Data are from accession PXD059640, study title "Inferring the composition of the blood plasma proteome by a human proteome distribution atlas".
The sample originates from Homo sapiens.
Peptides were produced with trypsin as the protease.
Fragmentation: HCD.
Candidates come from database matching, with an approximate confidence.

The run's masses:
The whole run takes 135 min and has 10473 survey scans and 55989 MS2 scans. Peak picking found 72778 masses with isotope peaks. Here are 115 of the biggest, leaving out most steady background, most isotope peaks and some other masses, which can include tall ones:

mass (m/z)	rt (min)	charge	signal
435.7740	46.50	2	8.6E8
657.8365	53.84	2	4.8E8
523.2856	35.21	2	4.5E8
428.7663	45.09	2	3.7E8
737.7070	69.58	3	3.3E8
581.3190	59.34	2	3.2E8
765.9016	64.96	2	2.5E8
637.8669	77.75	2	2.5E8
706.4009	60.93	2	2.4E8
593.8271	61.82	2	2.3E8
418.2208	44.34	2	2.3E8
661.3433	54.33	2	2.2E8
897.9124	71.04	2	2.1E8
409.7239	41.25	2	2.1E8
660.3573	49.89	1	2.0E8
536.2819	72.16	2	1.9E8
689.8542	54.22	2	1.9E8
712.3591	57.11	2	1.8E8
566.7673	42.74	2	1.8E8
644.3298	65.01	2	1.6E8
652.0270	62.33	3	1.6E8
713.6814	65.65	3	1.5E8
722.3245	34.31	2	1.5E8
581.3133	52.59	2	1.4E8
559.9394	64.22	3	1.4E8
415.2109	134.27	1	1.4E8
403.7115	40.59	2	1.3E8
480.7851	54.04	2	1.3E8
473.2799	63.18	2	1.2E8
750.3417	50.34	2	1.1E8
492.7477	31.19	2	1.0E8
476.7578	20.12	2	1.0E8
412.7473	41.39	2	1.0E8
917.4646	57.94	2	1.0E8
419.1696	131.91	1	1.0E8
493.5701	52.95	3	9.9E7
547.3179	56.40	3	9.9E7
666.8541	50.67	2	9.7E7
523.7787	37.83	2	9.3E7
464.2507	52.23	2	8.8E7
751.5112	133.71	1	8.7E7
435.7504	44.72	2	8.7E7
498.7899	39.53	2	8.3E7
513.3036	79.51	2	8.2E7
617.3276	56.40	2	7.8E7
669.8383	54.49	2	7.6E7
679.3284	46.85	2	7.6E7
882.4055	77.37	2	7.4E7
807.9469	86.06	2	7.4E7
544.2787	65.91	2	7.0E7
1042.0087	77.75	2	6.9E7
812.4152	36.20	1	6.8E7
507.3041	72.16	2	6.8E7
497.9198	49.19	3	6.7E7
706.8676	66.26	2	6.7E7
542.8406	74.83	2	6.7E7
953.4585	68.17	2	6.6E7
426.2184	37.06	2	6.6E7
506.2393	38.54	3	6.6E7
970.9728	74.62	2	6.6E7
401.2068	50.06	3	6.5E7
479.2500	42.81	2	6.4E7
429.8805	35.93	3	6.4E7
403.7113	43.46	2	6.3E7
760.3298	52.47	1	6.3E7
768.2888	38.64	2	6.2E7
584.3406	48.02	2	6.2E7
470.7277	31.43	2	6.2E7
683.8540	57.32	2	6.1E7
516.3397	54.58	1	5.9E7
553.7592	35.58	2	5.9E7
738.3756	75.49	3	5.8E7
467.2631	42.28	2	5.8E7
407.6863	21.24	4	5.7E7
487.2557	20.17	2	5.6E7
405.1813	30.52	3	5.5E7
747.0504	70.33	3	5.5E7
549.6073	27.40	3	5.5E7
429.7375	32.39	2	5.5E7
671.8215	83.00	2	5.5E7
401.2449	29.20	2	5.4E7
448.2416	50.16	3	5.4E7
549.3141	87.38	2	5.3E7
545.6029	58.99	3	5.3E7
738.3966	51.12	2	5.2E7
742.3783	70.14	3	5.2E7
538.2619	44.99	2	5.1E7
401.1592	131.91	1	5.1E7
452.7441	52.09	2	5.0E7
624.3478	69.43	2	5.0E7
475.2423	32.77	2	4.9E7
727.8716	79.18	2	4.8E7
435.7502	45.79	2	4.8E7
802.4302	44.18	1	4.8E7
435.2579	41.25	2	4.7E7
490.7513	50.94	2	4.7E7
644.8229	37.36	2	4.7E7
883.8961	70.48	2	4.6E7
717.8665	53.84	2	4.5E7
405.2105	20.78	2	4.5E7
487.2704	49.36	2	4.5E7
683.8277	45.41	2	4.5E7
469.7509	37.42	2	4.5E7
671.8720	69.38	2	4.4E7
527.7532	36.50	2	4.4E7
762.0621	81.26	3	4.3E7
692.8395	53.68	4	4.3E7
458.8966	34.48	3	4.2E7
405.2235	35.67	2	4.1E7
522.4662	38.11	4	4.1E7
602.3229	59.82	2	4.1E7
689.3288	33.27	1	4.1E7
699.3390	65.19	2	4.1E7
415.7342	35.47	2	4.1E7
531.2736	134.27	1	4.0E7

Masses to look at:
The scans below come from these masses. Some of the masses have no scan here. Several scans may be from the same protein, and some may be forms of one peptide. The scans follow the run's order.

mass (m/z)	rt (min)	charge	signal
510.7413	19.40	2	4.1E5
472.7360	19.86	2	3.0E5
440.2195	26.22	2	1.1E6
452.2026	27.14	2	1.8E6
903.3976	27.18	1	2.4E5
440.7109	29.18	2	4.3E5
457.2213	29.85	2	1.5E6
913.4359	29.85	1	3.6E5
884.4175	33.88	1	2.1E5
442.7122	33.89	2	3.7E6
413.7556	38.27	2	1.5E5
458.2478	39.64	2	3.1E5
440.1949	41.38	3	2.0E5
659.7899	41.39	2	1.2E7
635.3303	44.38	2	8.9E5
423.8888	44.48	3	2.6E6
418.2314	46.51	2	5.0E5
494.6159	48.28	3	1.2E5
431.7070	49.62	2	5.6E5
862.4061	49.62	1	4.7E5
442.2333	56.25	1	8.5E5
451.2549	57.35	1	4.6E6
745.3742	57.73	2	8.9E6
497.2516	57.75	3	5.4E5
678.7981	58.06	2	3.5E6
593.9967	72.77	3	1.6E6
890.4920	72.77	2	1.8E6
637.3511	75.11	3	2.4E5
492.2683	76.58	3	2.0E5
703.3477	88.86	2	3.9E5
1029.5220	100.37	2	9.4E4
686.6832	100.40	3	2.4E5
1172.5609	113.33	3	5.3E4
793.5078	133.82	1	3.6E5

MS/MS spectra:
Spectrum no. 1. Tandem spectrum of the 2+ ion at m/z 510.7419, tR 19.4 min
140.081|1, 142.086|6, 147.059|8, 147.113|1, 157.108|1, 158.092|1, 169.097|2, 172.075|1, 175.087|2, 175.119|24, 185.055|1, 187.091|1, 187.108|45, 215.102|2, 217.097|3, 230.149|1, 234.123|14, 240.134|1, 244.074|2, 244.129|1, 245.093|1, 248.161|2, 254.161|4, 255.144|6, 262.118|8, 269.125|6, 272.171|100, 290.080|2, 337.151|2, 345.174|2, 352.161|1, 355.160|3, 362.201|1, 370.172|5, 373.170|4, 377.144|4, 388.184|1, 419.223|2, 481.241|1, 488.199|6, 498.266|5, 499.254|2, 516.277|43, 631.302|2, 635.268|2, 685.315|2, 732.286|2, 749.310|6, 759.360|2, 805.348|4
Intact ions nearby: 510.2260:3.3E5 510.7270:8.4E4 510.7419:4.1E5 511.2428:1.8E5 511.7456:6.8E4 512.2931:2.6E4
What each peak is: y1-H2O at 157.108, y1-NH3 at 158.092, y1 at 175.119, a2 at 234.123, internal KD at 244.129, b2-NH3 at 245.093, y2-H2O at 254.161, y2-NH3 at 255.144, b2 at 262.118, y2 at 272.171, internal DEK-H2O at 355.160, y3-NH3 at 370.172, internal DEK at 373.170, b3 at 377.144, internal DEKD at 488.199, y4-NH3 at 498.266, b6-NH3 at 732.286, b6 at 749.310, y6 at 759.360
Top candidate: NFDEKDPR - 0.95

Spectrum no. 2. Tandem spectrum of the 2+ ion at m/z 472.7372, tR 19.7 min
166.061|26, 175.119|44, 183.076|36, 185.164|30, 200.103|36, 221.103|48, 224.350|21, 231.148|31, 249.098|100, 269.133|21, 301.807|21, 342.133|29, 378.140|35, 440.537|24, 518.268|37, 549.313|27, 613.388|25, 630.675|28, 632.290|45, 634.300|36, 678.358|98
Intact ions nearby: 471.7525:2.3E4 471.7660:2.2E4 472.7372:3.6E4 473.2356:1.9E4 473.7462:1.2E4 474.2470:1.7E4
What each peak is: none
Top candidate: no reliable match

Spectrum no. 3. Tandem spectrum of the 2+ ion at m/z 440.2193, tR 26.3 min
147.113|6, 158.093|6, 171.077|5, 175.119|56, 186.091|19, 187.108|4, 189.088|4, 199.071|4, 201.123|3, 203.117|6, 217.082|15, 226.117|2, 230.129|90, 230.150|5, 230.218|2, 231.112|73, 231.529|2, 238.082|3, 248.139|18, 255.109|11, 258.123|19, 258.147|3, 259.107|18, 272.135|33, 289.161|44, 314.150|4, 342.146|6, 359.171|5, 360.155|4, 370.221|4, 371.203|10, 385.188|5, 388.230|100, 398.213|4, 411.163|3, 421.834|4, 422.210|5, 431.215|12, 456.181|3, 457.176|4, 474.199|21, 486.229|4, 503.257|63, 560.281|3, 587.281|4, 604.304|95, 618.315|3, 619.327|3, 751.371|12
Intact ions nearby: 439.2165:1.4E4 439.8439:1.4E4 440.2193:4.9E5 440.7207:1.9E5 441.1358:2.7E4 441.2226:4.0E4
What each peak is: y1-NH3 at 158.093, y1 at 175.119, internal TD-CO at 189.088, internal TD-H2O at 199.071, internal TD at 217.082, a2 at 248.139, b2-H2O at 258.123, b2-NH3 at 259.107, y2-NH3 at 272.135, y2 at 289.161, b3-H2O at 359.171, b3-NH3 at 360.155, y3-H2O at 370.221, y3-NH3 at 371.203, y3 at 388.230, precursor-H2O++ at 431.215, b4-H2O at 474.199, y4-NH3 at 486.229, y4 at 503.257, y5-NH3 at 587.281, y5 at 604.304, y6 at 751.371
Top candidate: QFTDVNR - 0.99

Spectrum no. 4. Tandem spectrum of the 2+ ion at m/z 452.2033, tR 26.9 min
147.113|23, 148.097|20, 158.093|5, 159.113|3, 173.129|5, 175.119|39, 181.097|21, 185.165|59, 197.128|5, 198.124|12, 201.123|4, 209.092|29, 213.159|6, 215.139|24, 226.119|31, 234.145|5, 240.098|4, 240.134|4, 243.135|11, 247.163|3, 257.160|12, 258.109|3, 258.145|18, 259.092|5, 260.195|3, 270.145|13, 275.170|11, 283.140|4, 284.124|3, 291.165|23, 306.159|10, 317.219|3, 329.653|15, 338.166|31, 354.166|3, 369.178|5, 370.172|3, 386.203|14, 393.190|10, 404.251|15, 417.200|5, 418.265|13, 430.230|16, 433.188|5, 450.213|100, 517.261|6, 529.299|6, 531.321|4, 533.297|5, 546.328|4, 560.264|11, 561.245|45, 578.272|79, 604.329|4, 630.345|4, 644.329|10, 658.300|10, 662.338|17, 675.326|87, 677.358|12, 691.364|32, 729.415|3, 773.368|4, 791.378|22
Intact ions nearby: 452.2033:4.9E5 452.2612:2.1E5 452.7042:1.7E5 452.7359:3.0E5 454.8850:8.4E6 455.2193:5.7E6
What each peak is: y1-NH3 at 158.093, y1 at 175.119, internal PQ-CO at 198.124, internal PQ at 226.119, internal PQG at 283.140, y2 at 306.159, y6-NH3++ at 329.653, y6++ at 338.166, internal PQGS at 370.172, y3 at 393.190, y4-NH3 at 433.188, y4 at 450.213, y5-H2O at 560.264, y5-NH3 at 561.245, y5 at 578.272, y6-NH3 at 658.300, y6 at 675.326
Top candidate: [Acetyl]-GEPQGSMR - 0.99

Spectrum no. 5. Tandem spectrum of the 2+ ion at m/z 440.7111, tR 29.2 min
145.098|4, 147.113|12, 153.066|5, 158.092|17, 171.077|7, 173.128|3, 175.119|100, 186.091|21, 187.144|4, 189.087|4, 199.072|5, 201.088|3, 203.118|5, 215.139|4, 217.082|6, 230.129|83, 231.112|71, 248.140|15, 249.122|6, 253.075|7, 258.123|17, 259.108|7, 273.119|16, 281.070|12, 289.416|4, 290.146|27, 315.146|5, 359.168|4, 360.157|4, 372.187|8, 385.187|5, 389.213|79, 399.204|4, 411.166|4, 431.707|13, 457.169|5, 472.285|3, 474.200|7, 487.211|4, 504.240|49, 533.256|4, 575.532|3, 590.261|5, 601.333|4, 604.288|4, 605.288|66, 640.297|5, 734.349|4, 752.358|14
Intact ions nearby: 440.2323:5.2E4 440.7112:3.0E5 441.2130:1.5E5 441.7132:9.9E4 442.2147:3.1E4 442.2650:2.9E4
Against scan 3, this peptide measures about 0.98 Da heavier. Shared peaks include that scan's y1. Moved by the same mass: that scan's y2 to 290.146, y3 to 389.213, y4 to 504.240, y5 to 605.288, y6 to 752.358.
What each peak is: y1-NH3 at 158.092, y1 at 175.119, internal TD-CO at 189.087, internal TD-H2O at 199.072, internal TD at 217.082, internal FT-H2O at 231.112, a2 at 248.140, internal FT at 249.122, b2-H2O at 258.123, b2-NH3 at 259.108, y2-NH3 at 273.119, y2 at 290.146, b3-H2O at 359.168, b3-NH3 at 360.157, y3-NH3 at 372.187, y3 at 389.213, precursor-H2O++ at 431.707, b4-H2O at 474.200, y4-NH3 at 487.211, y4 at 504.240, y5 at 605.288, y6-H2O at 734.349, y6 at 752.358
Top candidate: QFTDVN[Deamidated]R - 0.99

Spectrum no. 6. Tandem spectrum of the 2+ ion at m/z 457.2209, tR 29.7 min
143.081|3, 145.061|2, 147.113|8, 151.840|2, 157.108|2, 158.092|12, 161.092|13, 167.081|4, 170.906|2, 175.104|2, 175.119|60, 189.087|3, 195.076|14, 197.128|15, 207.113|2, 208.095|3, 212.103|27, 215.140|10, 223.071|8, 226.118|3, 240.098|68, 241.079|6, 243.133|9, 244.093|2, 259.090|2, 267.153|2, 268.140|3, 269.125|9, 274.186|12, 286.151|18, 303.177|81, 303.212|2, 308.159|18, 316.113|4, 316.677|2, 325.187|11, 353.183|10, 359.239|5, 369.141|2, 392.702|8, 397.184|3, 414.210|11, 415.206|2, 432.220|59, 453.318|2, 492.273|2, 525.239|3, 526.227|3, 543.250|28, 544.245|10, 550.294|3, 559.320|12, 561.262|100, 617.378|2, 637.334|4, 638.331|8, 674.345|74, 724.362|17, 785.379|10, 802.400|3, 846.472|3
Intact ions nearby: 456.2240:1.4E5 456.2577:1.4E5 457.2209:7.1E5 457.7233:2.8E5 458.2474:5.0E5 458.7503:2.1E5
What each peak is: y1-H2O at 157.108, y1-NH3 at 158.092, y1 at 175.119, a2 at 212.103, internal IE-CO at 215.140, b2-NH3 at 223.071, b2 at 240.098, internal EE-H2O at 241.079, internal IE at 243.133, internal EE at 259.090, y2-NH3 at 286.151, y2 at 303.177, a3 at 325.187, b3 at 353.183, y6-H2O++ at 392.702, y3-H2O at 414.210, y3 at 432.220, y4-H2O at 543.250, y4 at 561.262, y5 at 674.345, y6-NH3 at 785.379, y6 at 802.400
Top candidate: [Gln->pyro-Glu]-QQIEEQR - 0.99

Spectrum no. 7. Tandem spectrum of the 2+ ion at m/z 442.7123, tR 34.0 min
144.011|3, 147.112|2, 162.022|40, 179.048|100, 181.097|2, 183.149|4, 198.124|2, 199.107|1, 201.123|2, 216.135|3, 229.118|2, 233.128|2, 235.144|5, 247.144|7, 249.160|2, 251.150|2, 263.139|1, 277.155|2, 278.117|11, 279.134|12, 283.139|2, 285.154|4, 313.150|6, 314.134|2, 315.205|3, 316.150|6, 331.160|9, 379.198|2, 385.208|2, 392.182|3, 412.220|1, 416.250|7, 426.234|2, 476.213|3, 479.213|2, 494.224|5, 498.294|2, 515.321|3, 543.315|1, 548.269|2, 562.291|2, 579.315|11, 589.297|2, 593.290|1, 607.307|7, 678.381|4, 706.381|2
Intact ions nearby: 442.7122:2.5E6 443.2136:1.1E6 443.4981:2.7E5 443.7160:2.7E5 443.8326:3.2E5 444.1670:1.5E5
What each peak is: y1 at 179.048, b2-H2O at 198.124, b2-NH3 at 199.107, internal DI-CO at 201.123, b2 at 216.135, internal DI at 229.118, internal YV-CO at 235.144, internal IY-CO at 249.160, internal YV at 263.139, internal IY at 277.155, y2 at 278.117, b3-H2O at 313.150, b3-NH3 at 314.134, internal SDI at 316.150, b3 at 331.160, internal DIY at 392.182, b4-H2O at 426.234, internal SDIY at 479.213, a5 at 579.315, b5-H2O at 589.297, b5 at 607.307, a6 at 678.381, b6 at 706.381
Top candidate: KSDIYVC[Carbamidomethyl] - 0.90

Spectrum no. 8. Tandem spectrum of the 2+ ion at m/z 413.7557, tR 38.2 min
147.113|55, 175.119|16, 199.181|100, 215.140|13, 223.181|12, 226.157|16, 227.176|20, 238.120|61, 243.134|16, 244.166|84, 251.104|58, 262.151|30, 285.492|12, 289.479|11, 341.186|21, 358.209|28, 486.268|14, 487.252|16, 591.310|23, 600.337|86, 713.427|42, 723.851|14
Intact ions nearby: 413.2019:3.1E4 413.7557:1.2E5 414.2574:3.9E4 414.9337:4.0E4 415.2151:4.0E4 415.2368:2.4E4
What each peak is: y1 at 147.113, a2 at 199.181, internal IE-CO at 215.140, y2-H2O at 226.157, b2 at 227.176, internal IE at 243.134, y2 at 244.166, y3-NH3 at 341.186, y3 at 358.209, y4 at 487.252, y5 at 600.337, y6 at 713.427
Top candidate: ILIENPK - 0.50 / LLLENPK - 0.50
Leucine and isoleucine cannot be told apart here.

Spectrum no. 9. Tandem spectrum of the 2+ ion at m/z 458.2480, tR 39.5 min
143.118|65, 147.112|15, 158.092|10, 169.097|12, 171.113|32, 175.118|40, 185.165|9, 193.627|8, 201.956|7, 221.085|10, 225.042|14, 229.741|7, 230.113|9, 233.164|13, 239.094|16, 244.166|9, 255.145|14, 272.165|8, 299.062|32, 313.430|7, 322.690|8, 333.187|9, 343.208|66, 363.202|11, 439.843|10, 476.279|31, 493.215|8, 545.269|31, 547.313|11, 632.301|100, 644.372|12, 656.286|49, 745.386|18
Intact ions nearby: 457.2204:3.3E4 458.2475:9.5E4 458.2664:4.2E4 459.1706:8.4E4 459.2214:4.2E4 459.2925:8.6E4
What each peak is: a2 at 143.118, y1-NH3 at 158.092, internal AP at 169.097, b2 at 171.113, y1 at 175.118, y2-NH3 at 255.145, y3 at 343.208, y5 at 545.269, y6 at 632.301, y7 at 745.386
Top candidate: GLLSSDAPR - 0.99

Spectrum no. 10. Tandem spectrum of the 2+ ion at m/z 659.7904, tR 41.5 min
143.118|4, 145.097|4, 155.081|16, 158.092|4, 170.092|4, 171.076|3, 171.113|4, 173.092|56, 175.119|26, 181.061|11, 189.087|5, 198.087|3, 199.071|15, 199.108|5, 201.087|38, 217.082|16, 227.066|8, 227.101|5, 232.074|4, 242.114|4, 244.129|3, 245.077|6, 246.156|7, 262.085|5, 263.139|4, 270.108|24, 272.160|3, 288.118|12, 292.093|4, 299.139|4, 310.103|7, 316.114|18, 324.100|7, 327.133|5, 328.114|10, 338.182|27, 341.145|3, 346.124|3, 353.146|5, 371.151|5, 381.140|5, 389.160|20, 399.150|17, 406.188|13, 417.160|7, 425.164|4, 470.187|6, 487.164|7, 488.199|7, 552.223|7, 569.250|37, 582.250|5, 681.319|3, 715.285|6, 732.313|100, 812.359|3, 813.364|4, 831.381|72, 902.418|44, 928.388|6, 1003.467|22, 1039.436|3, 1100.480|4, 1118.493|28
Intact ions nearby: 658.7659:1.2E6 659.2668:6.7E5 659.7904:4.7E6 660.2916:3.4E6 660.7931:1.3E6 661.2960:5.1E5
What each peak is: internal AV-CO at 143.118, y1-NH3 at 158.092, internal AV at 171.113, a2 at 173.092, y1 at 175.119, internal DT-CO at 189.087, internal DT-H2O at 199.071, b2 at 201.087, internal DT at 217.082, internal ED-H2O at 227.066, internal C[Carbamidomethyl]A at 232.074, internal ED at 245.077, y2 at 246.156, internal VY at 263.139, internal TAV at 272.160, a3 at 288.118, internal YY-CO at 299.139, b3 at 316.114, internal YC[Carbamidomethyl] at 324.100, internal YY at 327.133, internal EDT-H2O at 328.114, internal EDT at 346.124, y3-NH3 at 389.160, b4-H2O at 399.150, y3 at 406.188, b4 at 417.160, b5-H2O at 470.187, internal YYC[Carbamidomethyl] at 487.164, b5 at 488.199, y4-NH3 at 552.223, y4 at 569.250, y5-NH3 at 715.285, y5 at 732.313, y6 at 831.381, y7 at 902.418, y8 at 1003.467, y9-H2O at 1100.480, y9 at 1118.493
Top candidate: AEDTAVYYC[Carbamidomethyl]AR - 0.99

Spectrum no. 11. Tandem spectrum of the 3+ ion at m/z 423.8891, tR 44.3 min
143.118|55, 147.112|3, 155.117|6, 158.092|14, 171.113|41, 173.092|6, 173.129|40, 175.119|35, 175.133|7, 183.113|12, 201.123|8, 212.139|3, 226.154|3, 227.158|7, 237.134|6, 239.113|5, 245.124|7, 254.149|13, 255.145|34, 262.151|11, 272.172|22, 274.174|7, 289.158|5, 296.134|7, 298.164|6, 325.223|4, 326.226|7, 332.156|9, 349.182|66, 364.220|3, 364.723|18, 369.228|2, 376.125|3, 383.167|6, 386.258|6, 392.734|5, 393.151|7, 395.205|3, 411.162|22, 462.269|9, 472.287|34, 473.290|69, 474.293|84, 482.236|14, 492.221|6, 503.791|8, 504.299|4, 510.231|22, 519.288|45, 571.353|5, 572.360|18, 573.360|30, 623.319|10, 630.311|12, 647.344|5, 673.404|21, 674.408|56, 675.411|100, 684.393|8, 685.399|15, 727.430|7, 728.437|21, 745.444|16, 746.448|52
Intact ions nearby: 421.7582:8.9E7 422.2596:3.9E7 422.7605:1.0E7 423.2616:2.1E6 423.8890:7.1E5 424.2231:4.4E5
What each peak is: y1-NH3 at 158.092, y1 at 175.119, y2-NH3 at 245.124, y2 at 262.151, internal GTH at 296.134, y3-NH3 at 332.156, y3 at 349.182, a4 at 383.167, b4-H2O at 393.151, internal GTHV at 395.205, b4 at 411.162, y4 at 462.269, a5 at 482.236, b5-H2O at 492.221, b5 at 510.231, y5 at 519.288, b6 at 623.319, y6 at 647.344
Top candidate: DGTHVLQGLSSR - 0.99

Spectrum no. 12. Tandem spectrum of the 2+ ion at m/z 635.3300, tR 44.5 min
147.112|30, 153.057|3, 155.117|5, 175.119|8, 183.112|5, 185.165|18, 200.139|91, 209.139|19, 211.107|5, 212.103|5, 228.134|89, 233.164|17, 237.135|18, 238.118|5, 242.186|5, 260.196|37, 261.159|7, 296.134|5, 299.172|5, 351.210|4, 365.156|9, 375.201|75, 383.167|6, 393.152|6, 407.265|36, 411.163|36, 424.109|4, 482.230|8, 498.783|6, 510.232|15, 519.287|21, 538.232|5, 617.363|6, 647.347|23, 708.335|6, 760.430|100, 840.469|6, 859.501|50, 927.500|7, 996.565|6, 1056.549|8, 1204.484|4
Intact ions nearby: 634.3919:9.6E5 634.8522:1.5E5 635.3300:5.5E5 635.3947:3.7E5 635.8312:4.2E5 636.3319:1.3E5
Same neutral mass as scan 11, at another charge and at about the same time. Shared peaks include that scan's b4, b5, y1, y5 and y6.
What each peak is: y1 at 175.119, internal GTH at 296.134, internal LQG at 299.172, a4 at 383.167, b4-H2O at 393.152, b4 at 411.163, y9++ at 498.783, b5 at 510.232, y5 at 519.287, y6 at 647.347, y7 at 760.430, y8 at 859.501, y9 at 996.565
Top candidate: DGTHVLQGLSSR - 0.99

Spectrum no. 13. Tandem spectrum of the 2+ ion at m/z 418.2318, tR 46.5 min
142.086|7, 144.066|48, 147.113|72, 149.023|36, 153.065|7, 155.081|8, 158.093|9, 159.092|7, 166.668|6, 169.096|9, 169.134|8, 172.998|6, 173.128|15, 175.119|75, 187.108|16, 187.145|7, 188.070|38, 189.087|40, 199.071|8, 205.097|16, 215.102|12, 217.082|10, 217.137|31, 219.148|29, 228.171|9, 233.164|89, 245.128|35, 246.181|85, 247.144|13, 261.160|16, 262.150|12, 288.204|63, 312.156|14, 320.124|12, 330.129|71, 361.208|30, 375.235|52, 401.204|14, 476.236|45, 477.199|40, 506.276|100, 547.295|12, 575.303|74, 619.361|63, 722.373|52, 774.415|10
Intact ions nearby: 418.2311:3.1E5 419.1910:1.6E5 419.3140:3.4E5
What each peak is: y1 at 147.113, y2-H2O at 228.171, a2 at 233.164, y2 at 246.181, b2 at 261.160, internal VDD at 330.129, y3 at 361.208, y4 at 476.236, internal FVDD at 477.199, y5 at 575.303, y6 at 722.373
Top candidate: IFVDDVK - 0.99

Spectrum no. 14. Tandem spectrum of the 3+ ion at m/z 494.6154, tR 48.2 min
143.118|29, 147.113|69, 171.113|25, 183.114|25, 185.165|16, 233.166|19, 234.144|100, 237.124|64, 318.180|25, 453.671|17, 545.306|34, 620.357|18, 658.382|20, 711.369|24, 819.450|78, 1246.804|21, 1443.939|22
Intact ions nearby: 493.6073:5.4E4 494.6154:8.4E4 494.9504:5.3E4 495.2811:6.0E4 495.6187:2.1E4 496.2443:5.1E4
What each peak is: y1 at 147.113, y3 at 318.180, y5 at 545.306, y11++ at 620.357, y6 at 658.382, b6 at 711.369
Top candidate: NKPIEEIIVQNGK - 0.99

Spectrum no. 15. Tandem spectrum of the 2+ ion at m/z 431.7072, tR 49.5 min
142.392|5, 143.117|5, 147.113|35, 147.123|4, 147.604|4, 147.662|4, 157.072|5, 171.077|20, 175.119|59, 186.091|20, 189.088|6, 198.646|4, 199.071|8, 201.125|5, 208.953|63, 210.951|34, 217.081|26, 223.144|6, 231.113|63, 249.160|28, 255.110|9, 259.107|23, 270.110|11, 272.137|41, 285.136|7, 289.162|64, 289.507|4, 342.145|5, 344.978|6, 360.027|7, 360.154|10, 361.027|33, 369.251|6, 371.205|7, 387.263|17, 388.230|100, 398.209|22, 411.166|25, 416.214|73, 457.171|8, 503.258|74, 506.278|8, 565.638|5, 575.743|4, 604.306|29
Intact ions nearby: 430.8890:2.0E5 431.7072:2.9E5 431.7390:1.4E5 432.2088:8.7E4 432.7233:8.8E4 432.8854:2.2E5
Against scan 3, this peptide measures about 17.02 Da lighter. Recurring here: that scan's y1, y2, y3, y4 and y5.
What each peak is: y1 at 175.119, internal TD-CO at 189.088, internal TD-H2O at 199.071, internal TD at 217.081, a2 at 231.113, b2 at 259.107, y2-NH3 at 272.137, y2 at 289.162, b3-H2O at 342.145, b3 at 360.154, y3-NH3 at 371.205, y3 at 388.230, b4-H2O at 457.171, y4 at 503.258, y5 at 604.306
Top candidate: [Gln->pyro-Glu]-QFTDVNR - 0.99

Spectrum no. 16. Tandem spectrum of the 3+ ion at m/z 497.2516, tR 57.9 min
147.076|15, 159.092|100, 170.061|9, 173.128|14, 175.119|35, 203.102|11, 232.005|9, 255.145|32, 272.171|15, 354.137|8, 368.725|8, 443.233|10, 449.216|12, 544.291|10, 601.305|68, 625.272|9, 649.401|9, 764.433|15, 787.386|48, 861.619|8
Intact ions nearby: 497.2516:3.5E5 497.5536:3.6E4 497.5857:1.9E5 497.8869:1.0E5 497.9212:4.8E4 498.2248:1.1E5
What each peak is: a2 at 147.076, imm(W) at 159.092, y1 at 175.119, y2-NH3 at 255.145, y2 at 272.171, y4 at 443.233, y6 at 601.305, y7 at 787.386
Top candidate: SSGSALTVWGTGNPR - 0.90

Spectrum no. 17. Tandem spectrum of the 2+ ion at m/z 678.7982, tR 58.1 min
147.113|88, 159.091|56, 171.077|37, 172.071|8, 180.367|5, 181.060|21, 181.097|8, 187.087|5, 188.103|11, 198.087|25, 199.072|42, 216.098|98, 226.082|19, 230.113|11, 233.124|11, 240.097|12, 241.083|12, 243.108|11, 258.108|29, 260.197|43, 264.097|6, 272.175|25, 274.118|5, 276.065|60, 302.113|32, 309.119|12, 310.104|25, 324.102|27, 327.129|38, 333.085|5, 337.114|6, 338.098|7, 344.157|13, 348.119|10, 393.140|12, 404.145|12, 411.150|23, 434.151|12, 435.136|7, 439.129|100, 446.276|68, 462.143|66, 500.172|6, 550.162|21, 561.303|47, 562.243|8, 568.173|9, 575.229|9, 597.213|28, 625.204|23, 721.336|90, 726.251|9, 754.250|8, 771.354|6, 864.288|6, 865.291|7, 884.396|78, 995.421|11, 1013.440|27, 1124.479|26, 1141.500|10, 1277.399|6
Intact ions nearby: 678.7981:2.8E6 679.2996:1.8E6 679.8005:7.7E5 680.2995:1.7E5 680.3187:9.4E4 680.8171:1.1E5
What each peak is: y1 at 147.113, imm(W) at 159.091, a2 at 188.103, b2-H2O at 198.087, b2-NH3 at 199.072, b2 at 216.098, internal QE-CO at 230.113, internal QE-H2O at 240.097, internal NQ at 243.108, internal QE at 258.108, y2 at 260.197, internal DW-CO at 274.118, internal C[Carbamidomethyl]D at 276.065, internal DW at 302.113, internal YC[Carbamidomethyl] at 324.102, b3-NH3 at 327.129, b3 at 344.157, internal YC[Carbamidomethyl]D at 439.129, y3 at 446.276, internal C[Carbamidomethyl]DW at 462.143, y4 at 561.303, y8-H2O++ at 562.243, internal EYC[Carbamidomethyl]D at 568.173, internal C[Carbamidomethyl]DWI at 575.229, internal YC[Carbamidomethyl]DW at 625.204, y5 at 721.336, y6 at 884.396, y7-H2O at 995.421, y7 at 1013.440, y8-NH3 at 1124.479, y8 at 1141.500
Top candidate: TNQEYC[Carbamidomethyl]DWIK - 0.99

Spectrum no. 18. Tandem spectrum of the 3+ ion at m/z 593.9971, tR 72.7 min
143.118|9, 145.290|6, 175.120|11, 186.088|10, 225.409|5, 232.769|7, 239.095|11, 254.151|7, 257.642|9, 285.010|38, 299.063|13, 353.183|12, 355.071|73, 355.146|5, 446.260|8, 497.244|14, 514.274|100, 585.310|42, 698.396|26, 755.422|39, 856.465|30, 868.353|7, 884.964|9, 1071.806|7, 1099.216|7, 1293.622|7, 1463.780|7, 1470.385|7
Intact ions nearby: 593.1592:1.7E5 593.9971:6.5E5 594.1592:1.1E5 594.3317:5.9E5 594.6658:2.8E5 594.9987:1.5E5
What each peak is: y1 at 175.120, internal QG at 186.088, y5++ at 257.642, b3-H2O at 353.183, y5-NH3 at 497.244, y5 at 514.274, y6 at 585.310, y7 at 698.396, y8 at 755.422, y9 at 856.465
Top candidate: ELQGQIAAITGIAPGGQR - 0.90

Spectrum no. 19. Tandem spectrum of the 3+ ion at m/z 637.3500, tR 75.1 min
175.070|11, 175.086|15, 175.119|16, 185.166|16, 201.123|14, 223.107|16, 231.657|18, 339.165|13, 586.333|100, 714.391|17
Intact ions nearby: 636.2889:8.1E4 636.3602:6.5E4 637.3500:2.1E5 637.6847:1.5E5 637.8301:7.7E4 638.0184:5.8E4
What each peak is: y1 at 175.119, a2 at 201.123, b3-H2O at 339.165, y6 at 586.333, y7 at 714.391
Top candidate: EVQLVETGGGLIQPGGSLR - 0.60

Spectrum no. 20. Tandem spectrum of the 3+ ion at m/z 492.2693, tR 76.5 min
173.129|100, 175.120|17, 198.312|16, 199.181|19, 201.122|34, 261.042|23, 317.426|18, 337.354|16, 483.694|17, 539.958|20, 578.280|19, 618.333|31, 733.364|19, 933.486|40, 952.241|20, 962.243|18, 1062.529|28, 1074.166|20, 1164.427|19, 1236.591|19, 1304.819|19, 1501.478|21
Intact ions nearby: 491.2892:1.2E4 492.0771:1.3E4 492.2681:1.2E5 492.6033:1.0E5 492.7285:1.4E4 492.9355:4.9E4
What each peak is: y1 at 175.120, y4 at 618.333, y5 at 733.364, y7 at 933.486, y8 at 1062.529
Top candidate: VSILESLDKWER - 0.90

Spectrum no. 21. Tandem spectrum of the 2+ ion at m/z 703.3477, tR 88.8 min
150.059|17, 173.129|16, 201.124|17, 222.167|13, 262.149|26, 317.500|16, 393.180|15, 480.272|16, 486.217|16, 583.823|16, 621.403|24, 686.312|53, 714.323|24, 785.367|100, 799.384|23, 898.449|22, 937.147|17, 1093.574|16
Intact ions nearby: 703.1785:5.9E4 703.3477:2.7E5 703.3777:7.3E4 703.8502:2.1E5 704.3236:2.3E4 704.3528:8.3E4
What each peak is: y1 at 150.059, internal PSTEA at 486.217, b7 at 714.323, b8 at 785.367, b9 at 898.449
Top candidate: VPSTEAEALASSLM - 0.85

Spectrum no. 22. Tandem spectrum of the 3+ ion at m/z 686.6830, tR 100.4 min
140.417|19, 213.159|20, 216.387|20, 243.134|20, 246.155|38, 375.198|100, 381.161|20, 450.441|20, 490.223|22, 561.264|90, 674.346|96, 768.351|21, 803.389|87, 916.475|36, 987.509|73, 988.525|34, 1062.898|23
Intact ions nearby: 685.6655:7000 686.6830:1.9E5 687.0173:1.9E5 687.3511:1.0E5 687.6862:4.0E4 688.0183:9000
What each peak is: internal IV at 213.159, internal LE at 243.134, y2 at 246.155, y3 at 375.198, y4 at 490.223, y5 at 561.264, y6 at 674.346, y7 at 803.389, y8 at 916.475, y9 at 987.509
Top candidate: SSNDDIVLVQALELADEAR - 0.90

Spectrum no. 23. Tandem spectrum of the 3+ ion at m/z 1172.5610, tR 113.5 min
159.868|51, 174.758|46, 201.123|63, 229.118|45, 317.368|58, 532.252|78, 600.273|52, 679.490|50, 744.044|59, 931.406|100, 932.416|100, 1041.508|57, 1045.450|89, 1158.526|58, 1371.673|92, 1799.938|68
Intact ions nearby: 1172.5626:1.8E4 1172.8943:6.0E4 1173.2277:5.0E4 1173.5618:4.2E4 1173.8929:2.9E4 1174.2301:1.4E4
What each peak is: b2 at 201.123, internal VE at 229.118, y4 at 532.252, y8 at 931.406, y8 13C at 932.416, y9 at 1045.450, y10 at 1158.526
Top candidate: TVVPADNSC[Carbamidomethyl]LFTSVYYVVEGGVLNPAC[Carbamidomethyl]APEMR - 0.60

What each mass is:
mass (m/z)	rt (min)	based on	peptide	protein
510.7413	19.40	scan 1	NFDEKDPR	GDI2
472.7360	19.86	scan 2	unknown	-
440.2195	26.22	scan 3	QFTDVNR	YOD1
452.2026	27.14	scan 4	[Acetyl]-GEPQGSMR	GFUS
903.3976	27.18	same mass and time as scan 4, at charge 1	[Acetyl]-GEPQGSMR	GFUS
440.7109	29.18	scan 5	QFTDVN[Deamidated]R	YOD1
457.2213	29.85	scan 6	[Gln->pyro-Glu]-QQIEEQR	FLOT1 (or a close relative)
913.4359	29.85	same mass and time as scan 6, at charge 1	[Gln->pyro-Glu]-QQIEEQR	FLOT1 (or a close relative)
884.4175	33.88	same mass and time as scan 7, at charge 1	KSDIYVC[Carbamidomethyl]	GDI2 (or a close relative)
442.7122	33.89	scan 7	KSDIYVC[Carbamidomethyl]	GDI2 (or a close relative)
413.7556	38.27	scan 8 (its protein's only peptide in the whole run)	ILIENPK (I or L uncertain)	PTER (or a close relative) (rests on one peptide)
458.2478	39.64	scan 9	GLLSSDAPR	PRPSAP2
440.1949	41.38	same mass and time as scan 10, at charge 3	AEDTAVYYC[Carbamidomethyl]AR	Immunoglobulin alpha-2 heavy chain (P0DOX2) (or a close relative)
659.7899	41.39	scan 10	AEDTAVYYC[Carbamidomethyl]AR	Immunoglobulin alpha-2 heavy chain (P0DOX2) (or a close relative)
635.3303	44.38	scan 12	DGTHVLQGLSSR	YOD1
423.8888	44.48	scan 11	DGTHVLQGLSSR	YOD1
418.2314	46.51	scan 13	IFVDDVK	SCRN1
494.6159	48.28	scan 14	NKPIEEIIVQNGK	GDI2
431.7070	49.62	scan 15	[Gln->pyro-Glu]-QFTDVNR	YOD1
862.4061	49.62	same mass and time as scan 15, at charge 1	[Gln->pyro-Glu]-QFTDVNR	YOD1
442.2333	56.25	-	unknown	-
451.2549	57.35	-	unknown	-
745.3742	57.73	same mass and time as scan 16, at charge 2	SSGSALTVWGTGNPR	GFUS
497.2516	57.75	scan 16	SSGSALTVWGTGNPR	GFUS
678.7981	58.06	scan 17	TNQEYC[Carbamidomethyl]DWIK	YOD1
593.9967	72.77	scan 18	ELQGQIAAITGIAPGGQR	YOD1
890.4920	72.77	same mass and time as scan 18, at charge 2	ELQGQIAAITGIAPGGQR	YOD1
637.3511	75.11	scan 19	EVQLVETGGGLIQPGGSLR (uncertain)	Immunoglobulin alpha-2 heavy chain (P0DOX2) (or a close relative), if the peptide is right
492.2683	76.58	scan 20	VSILESLDKWER	PRKAR1A
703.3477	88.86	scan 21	VPSTEAEALASSLM	GDI2
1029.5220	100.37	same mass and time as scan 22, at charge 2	SSNDDIVLVQALELADEAR	YOD1
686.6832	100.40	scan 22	SSNDDIVLVQALELADEAR	YOD1
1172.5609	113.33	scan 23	TVVPADNSC[Carbamidomethyl]LFTSVYYVVEGGVLNPAC[Carbamidomethyl]APEMR (uncertain)	YOD1, if the peptide is right
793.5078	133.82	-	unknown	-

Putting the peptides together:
- Scans 1, 7, 14 and 21: 4 peptides of Rab GDP dissociation inhibitor beta (GDI2, P50395). These scans cover residues 119-132, 149-156, 252-264 and 329-335 of its 445 residues. 1 of the peptides could also come from a close relative.
- Scans 3, 5, 11, 12, 15, 17, 18 and 22: 5 peptides of Ubiquitin thioesterase OTU1 (YOD1, Q5VVQ6). These scans cover residues 55-66, 71-88, 205-214, 287-305 and 309-315 of its 348 residues. Scan 23 may belong here too.
- Scans 4 and 16: 2 peptides of GDP-L-fucose synthase (GFUS, Q13630). These scans cover residues 2-9 and 200-214 of its 321 residues.